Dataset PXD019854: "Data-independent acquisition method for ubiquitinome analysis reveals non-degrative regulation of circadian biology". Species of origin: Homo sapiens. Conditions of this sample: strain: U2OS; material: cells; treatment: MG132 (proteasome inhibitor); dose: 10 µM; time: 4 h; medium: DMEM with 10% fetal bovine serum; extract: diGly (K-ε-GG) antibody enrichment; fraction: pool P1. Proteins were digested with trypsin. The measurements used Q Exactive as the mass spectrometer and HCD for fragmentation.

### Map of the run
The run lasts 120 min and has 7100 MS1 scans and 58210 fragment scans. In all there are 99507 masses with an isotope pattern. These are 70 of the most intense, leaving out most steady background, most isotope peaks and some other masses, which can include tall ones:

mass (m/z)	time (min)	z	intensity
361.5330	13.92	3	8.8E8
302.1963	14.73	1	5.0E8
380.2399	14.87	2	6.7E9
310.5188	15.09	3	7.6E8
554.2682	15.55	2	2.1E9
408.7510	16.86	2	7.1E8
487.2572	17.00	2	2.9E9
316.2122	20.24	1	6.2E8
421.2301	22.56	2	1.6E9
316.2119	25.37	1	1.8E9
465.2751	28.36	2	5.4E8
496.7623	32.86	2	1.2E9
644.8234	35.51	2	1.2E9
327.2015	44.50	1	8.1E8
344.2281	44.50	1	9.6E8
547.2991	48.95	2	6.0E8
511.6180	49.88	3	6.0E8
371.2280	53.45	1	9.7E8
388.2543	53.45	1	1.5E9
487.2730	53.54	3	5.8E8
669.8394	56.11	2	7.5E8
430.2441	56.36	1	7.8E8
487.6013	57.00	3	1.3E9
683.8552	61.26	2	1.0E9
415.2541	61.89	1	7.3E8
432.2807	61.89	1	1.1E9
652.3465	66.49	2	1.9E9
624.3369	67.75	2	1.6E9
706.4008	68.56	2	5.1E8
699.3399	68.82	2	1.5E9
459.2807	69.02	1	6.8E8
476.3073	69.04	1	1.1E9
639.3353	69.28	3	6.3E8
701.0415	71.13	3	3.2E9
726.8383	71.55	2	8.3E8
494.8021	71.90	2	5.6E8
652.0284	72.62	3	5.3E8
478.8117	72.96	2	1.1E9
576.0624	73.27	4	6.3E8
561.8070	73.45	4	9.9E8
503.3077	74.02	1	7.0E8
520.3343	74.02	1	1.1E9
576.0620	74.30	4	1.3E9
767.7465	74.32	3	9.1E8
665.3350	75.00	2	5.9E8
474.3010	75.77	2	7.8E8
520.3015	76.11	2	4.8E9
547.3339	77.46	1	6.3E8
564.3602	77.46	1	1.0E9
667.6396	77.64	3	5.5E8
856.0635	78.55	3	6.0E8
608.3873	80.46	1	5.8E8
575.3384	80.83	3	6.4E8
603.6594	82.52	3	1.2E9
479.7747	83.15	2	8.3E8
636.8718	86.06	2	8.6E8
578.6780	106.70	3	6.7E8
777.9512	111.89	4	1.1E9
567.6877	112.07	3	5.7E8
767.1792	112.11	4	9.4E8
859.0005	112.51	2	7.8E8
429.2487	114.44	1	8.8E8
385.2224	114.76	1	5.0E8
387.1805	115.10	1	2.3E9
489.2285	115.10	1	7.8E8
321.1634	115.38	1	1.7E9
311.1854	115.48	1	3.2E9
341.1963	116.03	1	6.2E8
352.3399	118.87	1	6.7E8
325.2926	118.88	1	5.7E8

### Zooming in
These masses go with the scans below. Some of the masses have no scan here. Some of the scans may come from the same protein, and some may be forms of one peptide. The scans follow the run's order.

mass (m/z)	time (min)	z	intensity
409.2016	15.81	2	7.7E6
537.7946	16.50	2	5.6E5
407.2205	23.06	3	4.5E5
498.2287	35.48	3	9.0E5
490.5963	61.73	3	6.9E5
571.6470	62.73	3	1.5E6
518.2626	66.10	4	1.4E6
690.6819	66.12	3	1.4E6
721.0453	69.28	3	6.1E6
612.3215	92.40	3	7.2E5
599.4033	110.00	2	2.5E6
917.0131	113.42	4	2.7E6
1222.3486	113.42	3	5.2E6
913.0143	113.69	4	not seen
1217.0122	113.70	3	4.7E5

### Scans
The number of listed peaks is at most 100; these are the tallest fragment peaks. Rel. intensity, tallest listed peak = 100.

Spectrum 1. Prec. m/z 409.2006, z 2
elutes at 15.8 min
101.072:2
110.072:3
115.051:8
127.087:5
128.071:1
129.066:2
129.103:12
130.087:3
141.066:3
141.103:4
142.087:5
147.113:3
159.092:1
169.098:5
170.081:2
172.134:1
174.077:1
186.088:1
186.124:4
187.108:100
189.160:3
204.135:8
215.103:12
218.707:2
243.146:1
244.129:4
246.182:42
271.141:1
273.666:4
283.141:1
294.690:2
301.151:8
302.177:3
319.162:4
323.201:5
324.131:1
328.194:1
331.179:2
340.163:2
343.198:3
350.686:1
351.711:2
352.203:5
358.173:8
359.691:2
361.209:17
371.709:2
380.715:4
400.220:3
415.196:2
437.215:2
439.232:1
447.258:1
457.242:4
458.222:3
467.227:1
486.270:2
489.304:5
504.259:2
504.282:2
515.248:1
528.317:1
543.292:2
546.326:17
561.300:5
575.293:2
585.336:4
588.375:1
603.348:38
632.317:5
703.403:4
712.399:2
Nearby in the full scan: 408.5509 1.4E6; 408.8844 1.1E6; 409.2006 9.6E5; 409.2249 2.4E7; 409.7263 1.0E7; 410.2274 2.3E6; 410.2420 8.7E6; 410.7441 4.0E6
Putative IDs:
#1 GGAGAGGGWK (0.75)
#2 another sequence or form (0.25)
Fragment assignments: b2 (115.051); y1-H2O (129.103); y1-NH3 (130.087); y1 (147.113); W immonium (159.092); b3 (186.088); y5 (504.259); y6 (575.293); y7 (632.317)

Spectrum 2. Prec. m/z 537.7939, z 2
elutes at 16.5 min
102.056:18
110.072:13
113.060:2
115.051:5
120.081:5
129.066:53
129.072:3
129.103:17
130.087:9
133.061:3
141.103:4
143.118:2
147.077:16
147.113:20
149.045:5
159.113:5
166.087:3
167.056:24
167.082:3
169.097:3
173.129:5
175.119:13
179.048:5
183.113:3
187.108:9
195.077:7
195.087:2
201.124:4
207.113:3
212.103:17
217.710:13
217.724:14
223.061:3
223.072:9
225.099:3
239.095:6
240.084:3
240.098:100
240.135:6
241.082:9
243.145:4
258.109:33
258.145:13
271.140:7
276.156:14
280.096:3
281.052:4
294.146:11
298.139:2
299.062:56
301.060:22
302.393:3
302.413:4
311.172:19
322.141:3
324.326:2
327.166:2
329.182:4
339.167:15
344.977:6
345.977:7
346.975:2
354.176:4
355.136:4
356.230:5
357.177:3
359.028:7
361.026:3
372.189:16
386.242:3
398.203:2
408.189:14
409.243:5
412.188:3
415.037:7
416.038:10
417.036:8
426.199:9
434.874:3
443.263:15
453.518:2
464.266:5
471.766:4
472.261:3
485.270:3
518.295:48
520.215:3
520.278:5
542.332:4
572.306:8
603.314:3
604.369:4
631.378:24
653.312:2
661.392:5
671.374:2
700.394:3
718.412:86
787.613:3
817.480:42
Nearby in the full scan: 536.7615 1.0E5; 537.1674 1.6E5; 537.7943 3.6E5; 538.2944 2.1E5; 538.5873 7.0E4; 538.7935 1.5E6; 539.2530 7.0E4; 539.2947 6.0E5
Putative IDs:
#1 EQVSLK(+114.04)EK (0.95)
Fragment assignments: a1 (102.056); y1-H2O (129.103); y1-NH3 (130.087); y1 (147.113); int VS-CO (159.113); int VS-H2O (169.097); int SL-CO (173.129); int SL-H2O (183.113); int VS (187.108); int SL (201.124); b2-H2O (240.098); b2-NH3 (241.082); b2 (258.109); y2-H2O (258.145); y2 (276.156); a3 (329.182); b3-H2O (339.167); int K(+114.04)E-H2O (354.176); int LK(+114.04) (356.230); b3 (357.177); int K(+114.04)E (372.189); y6++ (409.243); b4-H2O (426.199); int SLK(+114.04) (443.263); y7-H2O++ (464.266); int LK(+114.04)E (485.270); y3 (518.295); int VSLK(+114.04) (542.332); int SLK(+114.04)E (572.306); y4 (631.378); y5-H2O (700.394); y5 (718.412); y6 (817.480)

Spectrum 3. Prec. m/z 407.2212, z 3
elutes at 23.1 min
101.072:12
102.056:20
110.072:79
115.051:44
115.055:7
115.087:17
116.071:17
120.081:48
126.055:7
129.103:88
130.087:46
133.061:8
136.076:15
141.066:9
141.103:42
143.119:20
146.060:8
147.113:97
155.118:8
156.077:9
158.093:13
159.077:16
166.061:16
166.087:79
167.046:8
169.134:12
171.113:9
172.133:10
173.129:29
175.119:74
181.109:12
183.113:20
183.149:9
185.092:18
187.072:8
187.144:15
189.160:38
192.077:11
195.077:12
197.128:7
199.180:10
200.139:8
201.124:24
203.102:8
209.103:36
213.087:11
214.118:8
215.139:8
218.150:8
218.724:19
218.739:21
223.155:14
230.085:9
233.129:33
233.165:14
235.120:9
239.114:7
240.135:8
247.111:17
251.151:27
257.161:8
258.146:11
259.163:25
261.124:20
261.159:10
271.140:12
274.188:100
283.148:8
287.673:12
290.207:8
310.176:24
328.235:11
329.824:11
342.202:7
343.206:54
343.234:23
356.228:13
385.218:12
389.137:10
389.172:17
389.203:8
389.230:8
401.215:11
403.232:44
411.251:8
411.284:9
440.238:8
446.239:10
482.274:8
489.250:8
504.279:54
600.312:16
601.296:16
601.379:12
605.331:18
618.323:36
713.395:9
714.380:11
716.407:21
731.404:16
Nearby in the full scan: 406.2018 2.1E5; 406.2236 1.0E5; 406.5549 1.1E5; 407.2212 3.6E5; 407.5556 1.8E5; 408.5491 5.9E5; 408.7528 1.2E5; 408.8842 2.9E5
Putative IDs:
#1 VM(+15.99)K(+114.04)INTEVR (0.80)
#2 VM(+15.99)K(+114.04)LNTEVR (0.20)
I/L variants: identical fragment masses.
Fragment assignments (best match): E immonium (102.056); y1-NH3 (158.093); y1 (175.119); b2-CH4SO (183.113); b2 (247.111); y2-NH3 (257.161); y2 (274.188); y3-H2O (385.218); precursor-H2O+++ (401.215); y3 (403.232); b3 (489.250); y4 (504.279); y5-H2O (600.312); y5-NH3 (601.296); y5 (618.323); y6-H2O (713.395); y6-NH3 (714.380); y6 (731.404)

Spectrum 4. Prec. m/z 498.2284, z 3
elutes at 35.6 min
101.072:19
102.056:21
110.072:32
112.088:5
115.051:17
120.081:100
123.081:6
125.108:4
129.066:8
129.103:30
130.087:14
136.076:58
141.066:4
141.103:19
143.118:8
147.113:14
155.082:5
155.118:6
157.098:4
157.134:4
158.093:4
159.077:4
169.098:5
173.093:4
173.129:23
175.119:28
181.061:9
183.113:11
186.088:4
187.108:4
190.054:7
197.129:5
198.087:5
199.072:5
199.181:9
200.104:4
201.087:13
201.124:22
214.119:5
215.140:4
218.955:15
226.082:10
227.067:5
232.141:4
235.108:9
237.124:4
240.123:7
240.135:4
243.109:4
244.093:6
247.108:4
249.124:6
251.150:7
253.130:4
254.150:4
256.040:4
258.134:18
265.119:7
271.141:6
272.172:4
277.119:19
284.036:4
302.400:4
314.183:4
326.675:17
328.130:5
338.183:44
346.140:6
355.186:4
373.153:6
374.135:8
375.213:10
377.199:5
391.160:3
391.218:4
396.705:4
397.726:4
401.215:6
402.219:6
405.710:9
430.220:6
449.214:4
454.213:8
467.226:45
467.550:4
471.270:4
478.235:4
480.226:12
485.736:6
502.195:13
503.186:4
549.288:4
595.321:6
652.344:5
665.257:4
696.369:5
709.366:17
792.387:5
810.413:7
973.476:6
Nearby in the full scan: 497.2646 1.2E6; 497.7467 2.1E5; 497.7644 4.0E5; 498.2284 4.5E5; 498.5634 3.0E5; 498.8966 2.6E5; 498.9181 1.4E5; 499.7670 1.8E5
Putative IDs:
#1 QDFEYTK(+114.04)EYR (0.99)
Fragment assignments: a1 (101.072); E immonium (102.056); R-NH3 immonium (112.088); F immonium (120.081); Y immonium (136.076); y1-NH3 (158.093); y1 (175.119); b2-H2O (226.082); b2-NH3 (227.067); int YT-CO (237.124); b2 (244.093); int YT-H2O (247.108); int FE-CO (249.124); int YT (265.119); int FE (277.119); y2 (338.183); y4++ (355.186); b3-H2O (373.153); b3-NH3 (374.135); b3 (391.160); y5-H2O++ (396.705); y5++ (405.710); y3-H2O (449.214); y3 (467.226); y6-H2O++ (478.235); b4-H2O (502.195); b5-H2O (665.257); y4 (709.366); y5 (810.413); y6 (973.476)

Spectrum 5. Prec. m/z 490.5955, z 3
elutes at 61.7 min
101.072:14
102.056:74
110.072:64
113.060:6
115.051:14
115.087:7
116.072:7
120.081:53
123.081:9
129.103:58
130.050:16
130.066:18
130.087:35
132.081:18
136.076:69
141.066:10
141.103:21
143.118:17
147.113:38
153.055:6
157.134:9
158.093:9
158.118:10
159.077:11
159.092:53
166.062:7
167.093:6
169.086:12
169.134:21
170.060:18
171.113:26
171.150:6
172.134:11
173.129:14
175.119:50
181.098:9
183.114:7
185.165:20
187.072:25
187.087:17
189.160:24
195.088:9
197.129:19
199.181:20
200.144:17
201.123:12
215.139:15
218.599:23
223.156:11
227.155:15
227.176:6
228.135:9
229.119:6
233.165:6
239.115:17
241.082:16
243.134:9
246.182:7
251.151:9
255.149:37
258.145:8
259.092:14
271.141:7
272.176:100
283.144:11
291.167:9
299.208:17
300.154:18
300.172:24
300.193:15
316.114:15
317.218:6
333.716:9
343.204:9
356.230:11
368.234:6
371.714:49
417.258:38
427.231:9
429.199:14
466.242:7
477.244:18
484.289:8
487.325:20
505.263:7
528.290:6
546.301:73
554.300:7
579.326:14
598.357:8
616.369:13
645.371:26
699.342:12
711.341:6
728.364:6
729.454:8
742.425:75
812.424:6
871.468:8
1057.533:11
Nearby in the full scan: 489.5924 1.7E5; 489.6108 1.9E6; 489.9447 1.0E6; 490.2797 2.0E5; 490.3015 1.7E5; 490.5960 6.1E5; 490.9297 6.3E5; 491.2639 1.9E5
Putative IDs:
#1 WILGEEPVEK(+114.04)R (0.99)
Fragment assignments: E immonium (102.056); y1-NH3 (158.093); W immonium (159.092); y1 (175.119); a2 (272.176); int LGE (300.154); b2 (300.172); int GEE (316.114); y5++ (371.714); y2 (417.258); y6-H2O++ (427.231); int LGEE (429.199); y3-H2O (528.290); y3 (546.301); y4 (645.371); b6 (728.364); y5 (742.425); y6 (871.468); y8 (1057.533)

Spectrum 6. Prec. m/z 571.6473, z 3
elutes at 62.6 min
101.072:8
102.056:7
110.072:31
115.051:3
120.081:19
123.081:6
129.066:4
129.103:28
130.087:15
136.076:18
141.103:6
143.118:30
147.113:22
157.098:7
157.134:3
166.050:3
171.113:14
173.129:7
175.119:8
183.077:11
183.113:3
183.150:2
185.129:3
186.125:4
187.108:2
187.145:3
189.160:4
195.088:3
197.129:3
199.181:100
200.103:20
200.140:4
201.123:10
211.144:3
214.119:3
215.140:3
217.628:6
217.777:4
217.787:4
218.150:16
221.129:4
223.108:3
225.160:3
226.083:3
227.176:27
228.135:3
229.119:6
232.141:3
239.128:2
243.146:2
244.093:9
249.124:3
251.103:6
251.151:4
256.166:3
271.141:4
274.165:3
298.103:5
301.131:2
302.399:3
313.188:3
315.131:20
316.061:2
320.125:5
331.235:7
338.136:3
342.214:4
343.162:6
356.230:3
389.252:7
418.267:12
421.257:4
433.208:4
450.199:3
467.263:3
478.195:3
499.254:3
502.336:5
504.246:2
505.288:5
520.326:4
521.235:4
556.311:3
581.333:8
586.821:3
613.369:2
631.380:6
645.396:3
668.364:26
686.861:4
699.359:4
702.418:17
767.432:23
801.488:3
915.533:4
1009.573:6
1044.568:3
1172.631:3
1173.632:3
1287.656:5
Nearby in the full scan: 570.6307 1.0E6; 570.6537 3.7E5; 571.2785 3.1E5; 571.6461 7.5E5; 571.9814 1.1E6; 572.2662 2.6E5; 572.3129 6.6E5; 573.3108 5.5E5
Putative IDs:
#1 LIAQDYK(+114.04)VSYSLAK (0.99)
Fragment assignments: Q immonium (101.072); y1-H2O (129.103); y1-NH3 (130.087); Y immonium (136.076); y1 (147.113); a2 (199.181); y2-H2O (200.140); y2-NH3 (201.123); y2 (218.150); b2 (227.176); int IAQ (313.188); int AQD (315.131); int SYS-H2O (320.125); y3 (331.235); int SYS (338.136); y4 (418.267); int AQDY (478.195); y8++ (505.288); int DYK(+114.04) (521.235); y5 (581.333); y9++ (586.821); y6 (668.364); y11-H2O++ (699.359); y7 (767.432); y8 (1009.573); y9 (1172.631); y9 iso1 (1173.632); y10 (1287.656)

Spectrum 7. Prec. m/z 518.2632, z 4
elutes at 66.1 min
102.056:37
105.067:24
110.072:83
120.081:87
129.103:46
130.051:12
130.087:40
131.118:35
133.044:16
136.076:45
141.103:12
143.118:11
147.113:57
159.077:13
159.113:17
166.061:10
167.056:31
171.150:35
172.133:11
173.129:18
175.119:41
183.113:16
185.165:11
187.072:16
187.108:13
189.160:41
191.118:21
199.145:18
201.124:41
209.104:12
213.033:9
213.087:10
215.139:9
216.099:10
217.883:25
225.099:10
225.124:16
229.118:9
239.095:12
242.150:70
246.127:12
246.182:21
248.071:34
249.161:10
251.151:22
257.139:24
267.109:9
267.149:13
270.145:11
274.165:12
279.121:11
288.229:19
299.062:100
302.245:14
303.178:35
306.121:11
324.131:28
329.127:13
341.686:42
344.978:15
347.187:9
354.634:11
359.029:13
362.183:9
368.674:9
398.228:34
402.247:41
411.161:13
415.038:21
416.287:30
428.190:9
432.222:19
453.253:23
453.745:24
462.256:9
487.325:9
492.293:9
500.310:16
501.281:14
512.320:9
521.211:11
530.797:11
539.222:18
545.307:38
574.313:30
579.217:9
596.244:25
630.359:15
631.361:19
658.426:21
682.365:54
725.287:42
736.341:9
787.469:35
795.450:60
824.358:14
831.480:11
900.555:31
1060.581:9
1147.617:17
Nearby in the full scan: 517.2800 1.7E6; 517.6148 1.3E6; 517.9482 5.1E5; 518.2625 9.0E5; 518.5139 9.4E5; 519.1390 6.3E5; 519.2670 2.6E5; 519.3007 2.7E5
Putative IDs:
#1 DAHSQGEVVSC(+57.02)LEK(+114.04)GLVK (0.99)
Fragment assignments: E immonium (102.056); H immonium (110.072); y1-H2O (129.103); y1-NH3 (130.087); C(cam) immonium (133.044); y1 (147.113); a2 (159.077); b2 (187.072); y2 (246.182); b3-H2O (306.121); b3 (324.131); b7-NH3++ (354.634); b4 (411.161); y4 (416.287); int K(+114.04)GLV (512.320); b5-H2O (521.211); y8++ (530.797); b5 (539.222); y9++ (574.313); b6-NH3 (579.217); b6 (596.244); y5 (658.426); b7 (725.287); y6 (787.469); b8 (824.358); y7 (900.555); y8 (1060.581); y9 (1147.617)

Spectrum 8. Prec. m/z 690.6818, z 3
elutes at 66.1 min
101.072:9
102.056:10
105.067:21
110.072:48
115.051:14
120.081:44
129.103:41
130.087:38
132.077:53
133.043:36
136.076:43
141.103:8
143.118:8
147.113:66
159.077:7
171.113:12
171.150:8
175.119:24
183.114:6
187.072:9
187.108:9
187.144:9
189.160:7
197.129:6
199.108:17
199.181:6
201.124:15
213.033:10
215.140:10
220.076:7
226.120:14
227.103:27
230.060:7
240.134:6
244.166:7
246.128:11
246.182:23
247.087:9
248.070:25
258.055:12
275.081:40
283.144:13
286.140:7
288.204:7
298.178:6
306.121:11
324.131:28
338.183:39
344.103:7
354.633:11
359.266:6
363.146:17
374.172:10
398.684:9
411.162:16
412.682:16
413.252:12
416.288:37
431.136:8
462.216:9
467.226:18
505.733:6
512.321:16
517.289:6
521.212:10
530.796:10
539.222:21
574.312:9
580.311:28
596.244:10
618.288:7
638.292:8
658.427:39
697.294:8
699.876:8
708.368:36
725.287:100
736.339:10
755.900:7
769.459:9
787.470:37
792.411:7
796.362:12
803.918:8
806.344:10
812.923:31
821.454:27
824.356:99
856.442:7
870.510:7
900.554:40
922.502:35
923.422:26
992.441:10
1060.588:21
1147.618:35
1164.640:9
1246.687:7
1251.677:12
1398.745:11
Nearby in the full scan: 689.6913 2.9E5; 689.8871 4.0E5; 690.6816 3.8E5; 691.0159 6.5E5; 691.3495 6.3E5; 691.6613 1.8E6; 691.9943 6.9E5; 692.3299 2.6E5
Same neutral mass as scan 7, at another charge and at about the same time. The peaks in common include that scan's y4, y5, y6, y7, y8, y8++, y9 and y9++.
Putative IDs:
#1 DAHSQGEVVSC(+57.02)LEK(+114.04)GLVK (0.99)
Fragment assignments: Q immonium (101.072); E immonium (102.056); H immonium (110.072); y1-H2O (129.103); y1-NH3 (130.087); C(cam) immonium (133.043); int GL-CO (143.118); y1 (147.113); a2 (159.077); int GL (171.113); b2 (187.072); int VS (187.108); int SC(+57.02)-CO (220.076); int SC(+57.02)-H2O (230.060); y2 (246.182); int SC(+57.02) (248.070); int GEV (286.140); b3-H2O (306.121); b3 (324.131); b7-NH3++ (354.633); y3 (359.266); b7++ (363.146); b4 (411.162); b8++ (412.682); int K(+114.04)GL (413.252); y4 (416.288); b9++ (462.216); b10++ (505.733); int K(+114.04)GLV (512.321); b5-H2O (521.212); y8++ (530.796); b5 (539.222); y9++ (574.312); b6 (596.244); y5 (658.427); a7 (697.294); b7 (725.287); y6-H2O (769.459); y6 (787.470); a8 (796.362); b8-H2O (806.344); b8 (824.356); y7 (900.554); b9 (923.422); b10-H2O (992.441); y8 (1060.588); y9 (1147.618); y10 (1246.687)

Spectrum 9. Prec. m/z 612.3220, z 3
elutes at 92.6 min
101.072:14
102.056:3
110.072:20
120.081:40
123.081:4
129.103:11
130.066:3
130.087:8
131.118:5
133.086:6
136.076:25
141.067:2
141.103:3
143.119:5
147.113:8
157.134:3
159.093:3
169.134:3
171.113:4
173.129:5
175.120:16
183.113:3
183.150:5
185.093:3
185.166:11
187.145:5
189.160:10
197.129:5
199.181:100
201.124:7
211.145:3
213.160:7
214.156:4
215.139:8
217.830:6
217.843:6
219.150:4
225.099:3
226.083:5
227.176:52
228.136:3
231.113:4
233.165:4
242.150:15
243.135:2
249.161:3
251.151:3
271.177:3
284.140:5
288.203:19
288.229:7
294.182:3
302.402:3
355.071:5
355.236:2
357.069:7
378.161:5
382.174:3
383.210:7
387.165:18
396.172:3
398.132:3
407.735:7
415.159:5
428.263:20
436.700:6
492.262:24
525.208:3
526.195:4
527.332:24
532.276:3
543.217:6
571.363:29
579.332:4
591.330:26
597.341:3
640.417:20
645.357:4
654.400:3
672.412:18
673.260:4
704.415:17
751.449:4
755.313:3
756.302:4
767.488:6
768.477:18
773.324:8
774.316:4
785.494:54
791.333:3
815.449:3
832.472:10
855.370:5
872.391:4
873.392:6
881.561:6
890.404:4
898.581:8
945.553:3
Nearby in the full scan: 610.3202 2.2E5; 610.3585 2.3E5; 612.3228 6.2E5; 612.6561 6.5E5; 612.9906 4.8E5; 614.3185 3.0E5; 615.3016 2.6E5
Putative IDs:
#1 QNDGQFTVIQLVGM(+15.99)LR (0.99)
Fragment assignments: a1 (101.072); F immonium (120.081); y1 (175.120); b2-H2O (225.099); b2-NH3 (226.083); y2-NH3 (271.177); y2 (288.203); int IQL (355.236); a4 (387.165); b4-NH3 (398.132); b4 (415.159); y4-CH4SO (428.263); y4 (492.262); b5-H2O (525.208); b5-NH3 (526.195); y5-CH4SO (527.332); b5 (543.217); y5 (591.330); y6-CH4SO (640.417); b6-NH3 (673.260); y6 (704.415); y7-CH4SO (768.477); b7-H2O (773.324); b7 (791.333); y7-NH3 (815.449); y7 (832.472); b8-H2O (872.391); y8-CH4SO (881.561); b8 (890.404); y8 (945.553)

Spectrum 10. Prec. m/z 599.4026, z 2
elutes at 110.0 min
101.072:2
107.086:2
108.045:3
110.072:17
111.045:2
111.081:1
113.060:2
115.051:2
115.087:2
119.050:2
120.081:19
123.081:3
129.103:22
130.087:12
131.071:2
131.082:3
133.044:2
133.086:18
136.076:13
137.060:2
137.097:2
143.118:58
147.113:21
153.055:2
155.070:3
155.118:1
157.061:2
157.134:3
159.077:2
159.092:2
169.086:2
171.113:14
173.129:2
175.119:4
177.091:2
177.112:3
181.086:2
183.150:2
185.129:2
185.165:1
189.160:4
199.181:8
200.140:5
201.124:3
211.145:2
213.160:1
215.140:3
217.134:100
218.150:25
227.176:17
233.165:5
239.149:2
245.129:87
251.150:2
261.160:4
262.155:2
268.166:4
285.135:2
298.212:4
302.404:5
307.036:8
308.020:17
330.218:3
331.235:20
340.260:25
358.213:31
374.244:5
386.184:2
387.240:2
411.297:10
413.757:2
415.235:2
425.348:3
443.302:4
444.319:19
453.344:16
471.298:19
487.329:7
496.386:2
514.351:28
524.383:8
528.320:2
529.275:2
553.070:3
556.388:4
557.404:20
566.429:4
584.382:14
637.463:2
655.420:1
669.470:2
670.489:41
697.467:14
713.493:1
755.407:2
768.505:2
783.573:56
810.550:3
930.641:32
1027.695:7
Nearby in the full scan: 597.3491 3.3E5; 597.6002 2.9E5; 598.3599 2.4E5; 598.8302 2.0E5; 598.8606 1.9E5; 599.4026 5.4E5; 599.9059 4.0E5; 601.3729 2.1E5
Putative IDs:
#1 GLPFILILLAK (0.99)
Fragment assignments: F immonium (120.081); y1-H2O (129.103); y1-NH3 (130.087); a2 (143.118); y1 (147.113); b2 (171.113); y2-H2O (200.140); y2-NH3 (201.124); y2 (218.150); b3 (268.166); int LLA (298.212); y3 (331.235); int ILI (340.260); int LPF (358.213); int FIL (374.244); a4 (387.240); int ILLA (411.297); b4 (415.235); y4 (444.319); int ILIL (453.344); int LPFI (471.298); int FILI (487.329); y9++ (514.351); b5 (528.320); y5 (557.404); int PFILI (584.382); y6 (670.489); int PFILIL (697.467); y7 (783.573); y8 (930.641); y9 (1027.695)

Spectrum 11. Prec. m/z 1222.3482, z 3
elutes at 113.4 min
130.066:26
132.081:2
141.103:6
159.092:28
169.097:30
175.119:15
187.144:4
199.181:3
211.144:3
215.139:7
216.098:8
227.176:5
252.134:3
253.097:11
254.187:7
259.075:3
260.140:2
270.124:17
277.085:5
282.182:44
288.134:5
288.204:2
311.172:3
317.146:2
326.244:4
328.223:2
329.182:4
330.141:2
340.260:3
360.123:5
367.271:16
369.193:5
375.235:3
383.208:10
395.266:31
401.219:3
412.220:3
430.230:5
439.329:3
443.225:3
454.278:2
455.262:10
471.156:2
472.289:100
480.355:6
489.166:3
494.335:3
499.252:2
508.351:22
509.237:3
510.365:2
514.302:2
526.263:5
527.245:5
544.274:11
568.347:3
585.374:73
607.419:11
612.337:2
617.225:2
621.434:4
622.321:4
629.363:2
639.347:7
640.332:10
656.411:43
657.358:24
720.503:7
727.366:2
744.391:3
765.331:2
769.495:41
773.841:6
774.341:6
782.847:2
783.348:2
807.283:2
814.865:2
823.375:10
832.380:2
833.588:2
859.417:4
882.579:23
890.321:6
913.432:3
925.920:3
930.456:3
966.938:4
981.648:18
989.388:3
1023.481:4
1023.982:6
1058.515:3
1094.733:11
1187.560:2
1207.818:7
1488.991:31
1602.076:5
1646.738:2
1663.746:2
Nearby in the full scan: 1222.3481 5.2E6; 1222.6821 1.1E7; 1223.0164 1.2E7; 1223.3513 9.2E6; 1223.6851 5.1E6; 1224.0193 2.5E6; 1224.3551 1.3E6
Putative IDs:
#1 LTNTNISDAQEM(+15.99)ETVWTILPAIILVLIALPSLR (0.99)
Fragment assignments: int PA-CO (141.103); W immonium (159.092); int PA (169.097); y1 (175.119); a2 (187.144); int IL-CO (199.181); int LP (211.144); b2 (215.139); int TN (216.098); int IL (227.176); int EM(+15.99)-H2O (259.075); int WT-CO (260.140); int WT-H2O (270.124); int EM(+15.99) (277.085); int LPA (282.182); int WT (288.134); y2 (288.204); b3-H2O (311.172); int TNT (317.146); int ILV (326.244); int TIL (328.223); b3 (329.182); int NTN (330.141); int IIL (340.260); y3 (375.235); int WTI-H2O (383.208); int ILPA (395.266); int WTI (401.219); b4-H2O (412.220); b4 (430.230); int IILV (439.329); int NTNI (443.225); y4-H2O (454.278); y4-NH3 (455.262); y4 (472.289); int PAIIL (508.351); int WTIL (514.302); b5-H2O (526.263); b5-NH3 (527.245); b5 (544.274); y5-NH3 (568.347); y5 (585.374); int PAIILV (607.419); a6 (629.363); b6-H2O (639.347); b6-NH3 (640.332); y6 (656.411); b6 (657.358); b7-NH3 (727.366); b7 (744.391); y7 (769.495); b8 (859.417); y8 (882.579); b9-NH3 (913.432); b9 (930.456); y9 (981.648); b10 (1058.515); y10 (1094.733); b11 (1187.560); y11 (1207.818); y14 (1488.991); y15 (1602.076); b15-NH3 (1646.738); b15 (1663.746)

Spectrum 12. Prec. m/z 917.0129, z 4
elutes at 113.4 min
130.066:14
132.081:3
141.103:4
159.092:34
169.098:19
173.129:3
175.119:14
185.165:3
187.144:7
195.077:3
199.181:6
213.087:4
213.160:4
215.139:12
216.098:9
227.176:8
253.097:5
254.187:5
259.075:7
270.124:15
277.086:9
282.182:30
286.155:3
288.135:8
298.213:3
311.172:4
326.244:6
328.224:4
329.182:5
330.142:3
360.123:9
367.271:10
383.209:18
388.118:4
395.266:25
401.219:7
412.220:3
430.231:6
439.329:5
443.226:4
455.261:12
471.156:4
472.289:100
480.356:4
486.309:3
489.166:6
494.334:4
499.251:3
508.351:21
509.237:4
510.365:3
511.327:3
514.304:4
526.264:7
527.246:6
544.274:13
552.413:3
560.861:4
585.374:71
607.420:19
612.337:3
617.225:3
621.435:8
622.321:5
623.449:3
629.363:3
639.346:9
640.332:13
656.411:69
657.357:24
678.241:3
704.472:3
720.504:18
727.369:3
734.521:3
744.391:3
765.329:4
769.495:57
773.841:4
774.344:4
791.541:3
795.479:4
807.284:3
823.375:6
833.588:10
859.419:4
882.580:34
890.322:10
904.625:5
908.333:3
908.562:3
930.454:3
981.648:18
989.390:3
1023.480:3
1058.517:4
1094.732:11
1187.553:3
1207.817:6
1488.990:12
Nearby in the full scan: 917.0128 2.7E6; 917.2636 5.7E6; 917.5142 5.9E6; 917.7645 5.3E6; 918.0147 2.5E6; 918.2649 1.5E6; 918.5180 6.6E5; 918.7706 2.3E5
The same neutral mass as scan 11, at another charge and at about the same time. Recurring here: scan 11's y5, y6, y7, y8, y9, y10, y11 and y14.
Putative IDs:
#1 LTNTNISDAQEM(+15.99)ETVWTILPAIILVLIALPSLR (0.99)
Fragment assignments: int PA-CO (141.103); W immonium (159.092); int PA (169.098); y1 (175.119); int LV-CO (185.165); a2 (187.144); int IL-CO (199.181); int LV (213.160); b2 (215.139); int TN (216.098); int IL (227.176); int EM(+15.99)-H2O (259.075); int WT-H2O (270.124); int EM(+15.99) (277.086); int LPA (282.182); int VW (286.155); int WT (288.135); int AII (298.213); b3-H2O (311.172); int ILV (326.244); int TIL (328.224); b3 (329.182); int NTN (330.142); int WTI-H2O (383.209); int ILPA (395.266); int WTI (401.219); b4-H2O (412.220); b4 (430.231); int IILV (439.329); int NTNI (443.226); y4-NH3 (455.261); y4 (472.289); int PAIIL (508.351); int WTIL (514.304); b5-H2O (526.264); b5-NH3 (527.246); b5 (544.274); y5 (585.374); int PAIILV (607.420); a6 (629.363); b6-H2O (639.346); b6-NH3 (640.332); y6 (656.411); b6 (657.357); b7-NH3 (727.369); b7 (744.391); y7 (769.495); b8 (859.419); y8 (882.580); b9 (930.454); y9 (981.648); b10 (1058.517); y10 (1094.732); b11 (1187.553); y11 (1207.817); y14 (1488.990)

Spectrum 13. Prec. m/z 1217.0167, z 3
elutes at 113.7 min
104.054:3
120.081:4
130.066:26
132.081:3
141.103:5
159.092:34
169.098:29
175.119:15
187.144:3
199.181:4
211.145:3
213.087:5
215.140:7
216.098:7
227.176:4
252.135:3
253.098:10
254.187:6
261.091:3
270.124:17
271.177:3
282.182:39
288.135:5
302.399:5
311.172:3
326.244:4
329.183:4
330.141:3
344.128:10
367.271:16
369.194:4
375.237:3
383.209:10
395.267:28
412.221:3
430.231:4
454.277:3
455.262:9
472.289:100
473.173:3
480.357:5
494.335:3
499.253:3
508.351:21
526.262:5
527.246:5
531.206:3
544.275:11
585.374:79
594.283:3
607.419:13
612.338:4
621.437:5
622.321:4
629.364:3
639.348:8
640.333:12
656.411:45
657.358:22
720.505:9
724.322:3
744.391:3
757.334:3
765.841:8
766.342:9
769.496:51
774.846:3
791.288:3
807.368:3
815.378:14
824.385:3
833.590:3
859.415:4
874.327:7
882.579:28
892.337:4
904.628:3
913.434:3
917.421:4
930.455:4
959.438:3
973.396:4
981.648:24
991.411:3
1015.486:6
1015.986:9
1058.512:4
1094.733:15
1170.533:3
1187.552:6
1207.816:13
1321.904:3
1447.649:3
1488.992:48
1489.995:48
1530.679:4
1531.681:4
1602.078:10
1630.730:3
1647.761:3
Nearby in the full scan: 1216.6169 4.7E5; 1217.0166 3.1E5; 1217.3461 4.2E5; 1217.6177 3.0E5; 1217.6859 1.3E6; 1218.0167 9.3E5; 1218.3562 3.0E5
Relative to scan 12, the neutral mass is about 15.99 Da lighter. Recurring here: scan 12's y5, y6, y7, y8, y9, y10, y11 and y14.
Putative IDs:
#1 LTNTNISDAQEMETVWTILPAIILVLIALPSLR (0.99)
Fragment assignments: M immonium (104.054); int PA-CO (141.103); W immonium (159.092); int PA (169.098); y1 (175.119); a2 (187.144); int IL-CO (199.181); int LP (211.145); b2 (215.140); int TN (216.098); int IL (227.176); int EM (261.091); int WT-H2O (270.124); y2-NH3 (271.177); int LPA (282.182); int WT (288.135); b3-H2O (311.172); int ILV (326.244); b3 (329.183); int NTN (330.141); y3 (375.237); int ILPA (395.267); b4-H2O (412.221); b4 (430.231); y4-H2O (454.277); y4-NH3 (455.262); y4 (472.289); int PAIIL (508.351); b5-H2O (526.262); b5-NH3 (527.246); b5 (544.275); y5 (585.374); int PAIILV (607.419); a6 (629.364); b6-H2O (639.348); b6-NH3 (640.333); y6 (656.411); b6 (657.358); b7 (744.391); y7 (769.496); b8 (859.415); y8 (882.579); b9-NH3 (913.434); b9 (930.455); y9 (981.648); b10 (1058.512); y10 (1094.733); b11-NH3 (1170.533); b11 (1187.552); y11 (1207.816); b13 (1447.649); y14 (1488.992); y14 iso1 (1489.995); b14-H2O (1530.679); b14-H2O iso1 (1531.681); y15 (1602.078); b15-NH3 (1630.730); b15 (1647.761)

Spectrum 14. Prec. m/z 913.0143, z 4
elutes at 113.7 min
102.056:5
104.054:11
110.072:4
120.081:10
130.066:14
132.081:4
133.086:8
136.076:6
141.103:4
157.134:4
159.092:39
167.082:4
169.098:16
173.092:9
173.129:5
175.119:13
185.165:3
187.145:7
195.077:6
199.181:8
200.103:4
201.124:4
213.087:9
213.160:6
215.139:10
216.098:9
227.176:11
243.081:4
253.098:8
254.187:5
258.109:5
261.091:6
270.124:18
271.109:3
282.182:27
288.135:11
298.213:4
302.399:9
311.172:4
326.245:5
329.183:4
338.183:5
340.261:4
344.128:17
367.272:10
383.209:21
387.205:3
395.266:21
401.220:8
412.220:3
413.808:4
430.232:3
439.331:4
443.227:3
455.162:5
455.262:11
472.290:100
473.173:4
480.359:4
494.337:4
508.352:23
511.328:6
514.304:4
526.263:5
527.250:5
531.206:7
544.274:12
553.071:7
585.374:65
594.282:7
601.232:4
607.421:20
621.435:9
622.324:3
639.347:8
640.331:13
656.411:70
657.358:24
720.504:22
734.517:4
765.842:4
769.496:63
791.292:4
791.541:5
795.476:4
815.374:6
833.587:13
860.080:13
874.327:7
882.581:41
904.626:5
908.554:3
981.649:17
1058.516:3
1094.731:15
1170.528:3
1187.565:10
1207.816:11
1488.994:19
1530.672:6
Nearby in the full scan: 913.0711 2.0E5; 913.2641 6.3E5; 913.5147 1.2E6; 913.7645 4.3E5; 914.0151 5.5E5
Same neutral mass as scan 13, in a different charge state and at about the same time. Shared peaks include that scan's y5, y6, y7, y8, y9, y10, y11 and y14.
Putative IDs:
#1 LTNTNISDAQEMETVWTILPAIILVLIALPSLR (0.99)
Fragment assignments: E immonium (102.056); M immonium (104.054); int PA-CO (141.103); W immonium (159.092); int PA (169.098); int IS-CO (173.129); y1 (175.119); int LV-CO (185.165); a2 (187.145); int IL-CO (199.181); int AQ (200.103); int IS (201.124); int LV (213.160); b2 (215.139); int TN (216.098); int IL (227.176); int EM-H2O (243.081); int QE (258.109); int EM (261.091); int WT-H2O (270.124); int LPA (282.182); int WT (288.135); int AII (298.213); b3-H2O (311.172); int ILV (326.245); b3 (329.183); int IIL (340.261); int WTI-H2O (383.209); int TVW (387.205); int ILPA (395.266); int WTI (401.220); b4-H2O (412.220); b4 (430.232); int IILV (439.331); int NTNI (443.227); y4-NH3 (455.262); y4 (472.290); int PAIIL (508.352); int WTIL (514.304); b5-H2O (526.263); b5-NH3 (527.250); b5 (544.274); y5 (585.374); int PAIILV (607.421); b6-H2O (639.347); b6-NH3 (640.331); y6 (656.411); b6 (657.358); y7 (769.496); y8 (882.581); y9 (981.649); b10 (1058.516); y10 (1094.731); b11-NH3 (1170.528); b11 (1187.565); y11 (1207.816); y14 (1488.994); b14-H2O (1530.672)

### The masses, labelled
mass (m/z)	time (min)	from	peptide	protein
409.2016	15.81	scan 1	GGAGAGGGWK (uncertain)	GLG1, if the peptide is right
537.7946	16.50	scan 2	EQVSLK(+114.04)EK	RNFT2
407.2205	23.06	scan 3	VM(+15.99)K(+114.04)INTEVR (I or L uncertain)	EPHB2 (or a close relative)
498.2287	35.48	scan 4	QDFEYTK(+114.04)EYR	MORC4
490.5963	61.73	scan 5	WILGEEPVEK(+114.04)R	MORC4
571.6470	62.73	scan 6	LIAQDYK(+114.04)VSYSLAK	GLG1
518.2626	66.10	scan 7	DAHSQGEVVSC(+57.02)LEK(+114.04)GLVK	GLG1
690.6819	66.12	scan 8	DAHSQGEVVSC(+57.02)LEK(+114.04)GLVK	GLG1
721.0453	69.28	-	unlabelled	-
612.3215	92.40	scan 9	QNDGQFTVIQLVGM(+15.99)LR	EPHB2 (or a close relative)
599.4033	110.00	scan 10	GLPFILILLAK	RNFT2
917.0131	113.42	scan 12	LTNTNISDAQEM(+15.99)ETVWTILPAIILVLIALPSLR	MT-CO2
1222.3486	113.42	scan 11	LTNTNISDAQEM(+15.99)ETVWTILPAIILVLIALPSLR	MT-CO2
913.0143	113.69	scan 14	LTNTNISDAQEMETVWTILPAIILVLIALPSLR	MT-CO2
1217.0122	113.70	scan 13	LTNTNISDAQEMETVWTILPAIILVLIALPSLR	MT-CO2

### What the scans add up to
- Scans 2 and 10: 2 peptides of E3 ubiquitin-protein ligase RNFT2 (RNFT2, Q96EX2). These scans cover residues 166-176 and 204-211 of its 444 residues.
- Scans 3 and 9: 2 peptides of Ephrin type-B receptor 2 (EPHB2, P29323). These scans cover residues 156-164 and 713-728 of its 1055 residues. Each could also come from a close relative.
- Scans 4 and 5: 2 peptides of MORC family CW-type zinc finger protein 4 (MORC4, Q8TE76). These scans cover residues 377-386 and 566-576 of its 937 residues.
- Scans 6, 7 and 8: 2 peptides of Golgi apparatus protein 1 (GLG1, Q92896). These scans cover residues 259-276 and 361-374 of its 1179 residues. Scan 1 may belong here too.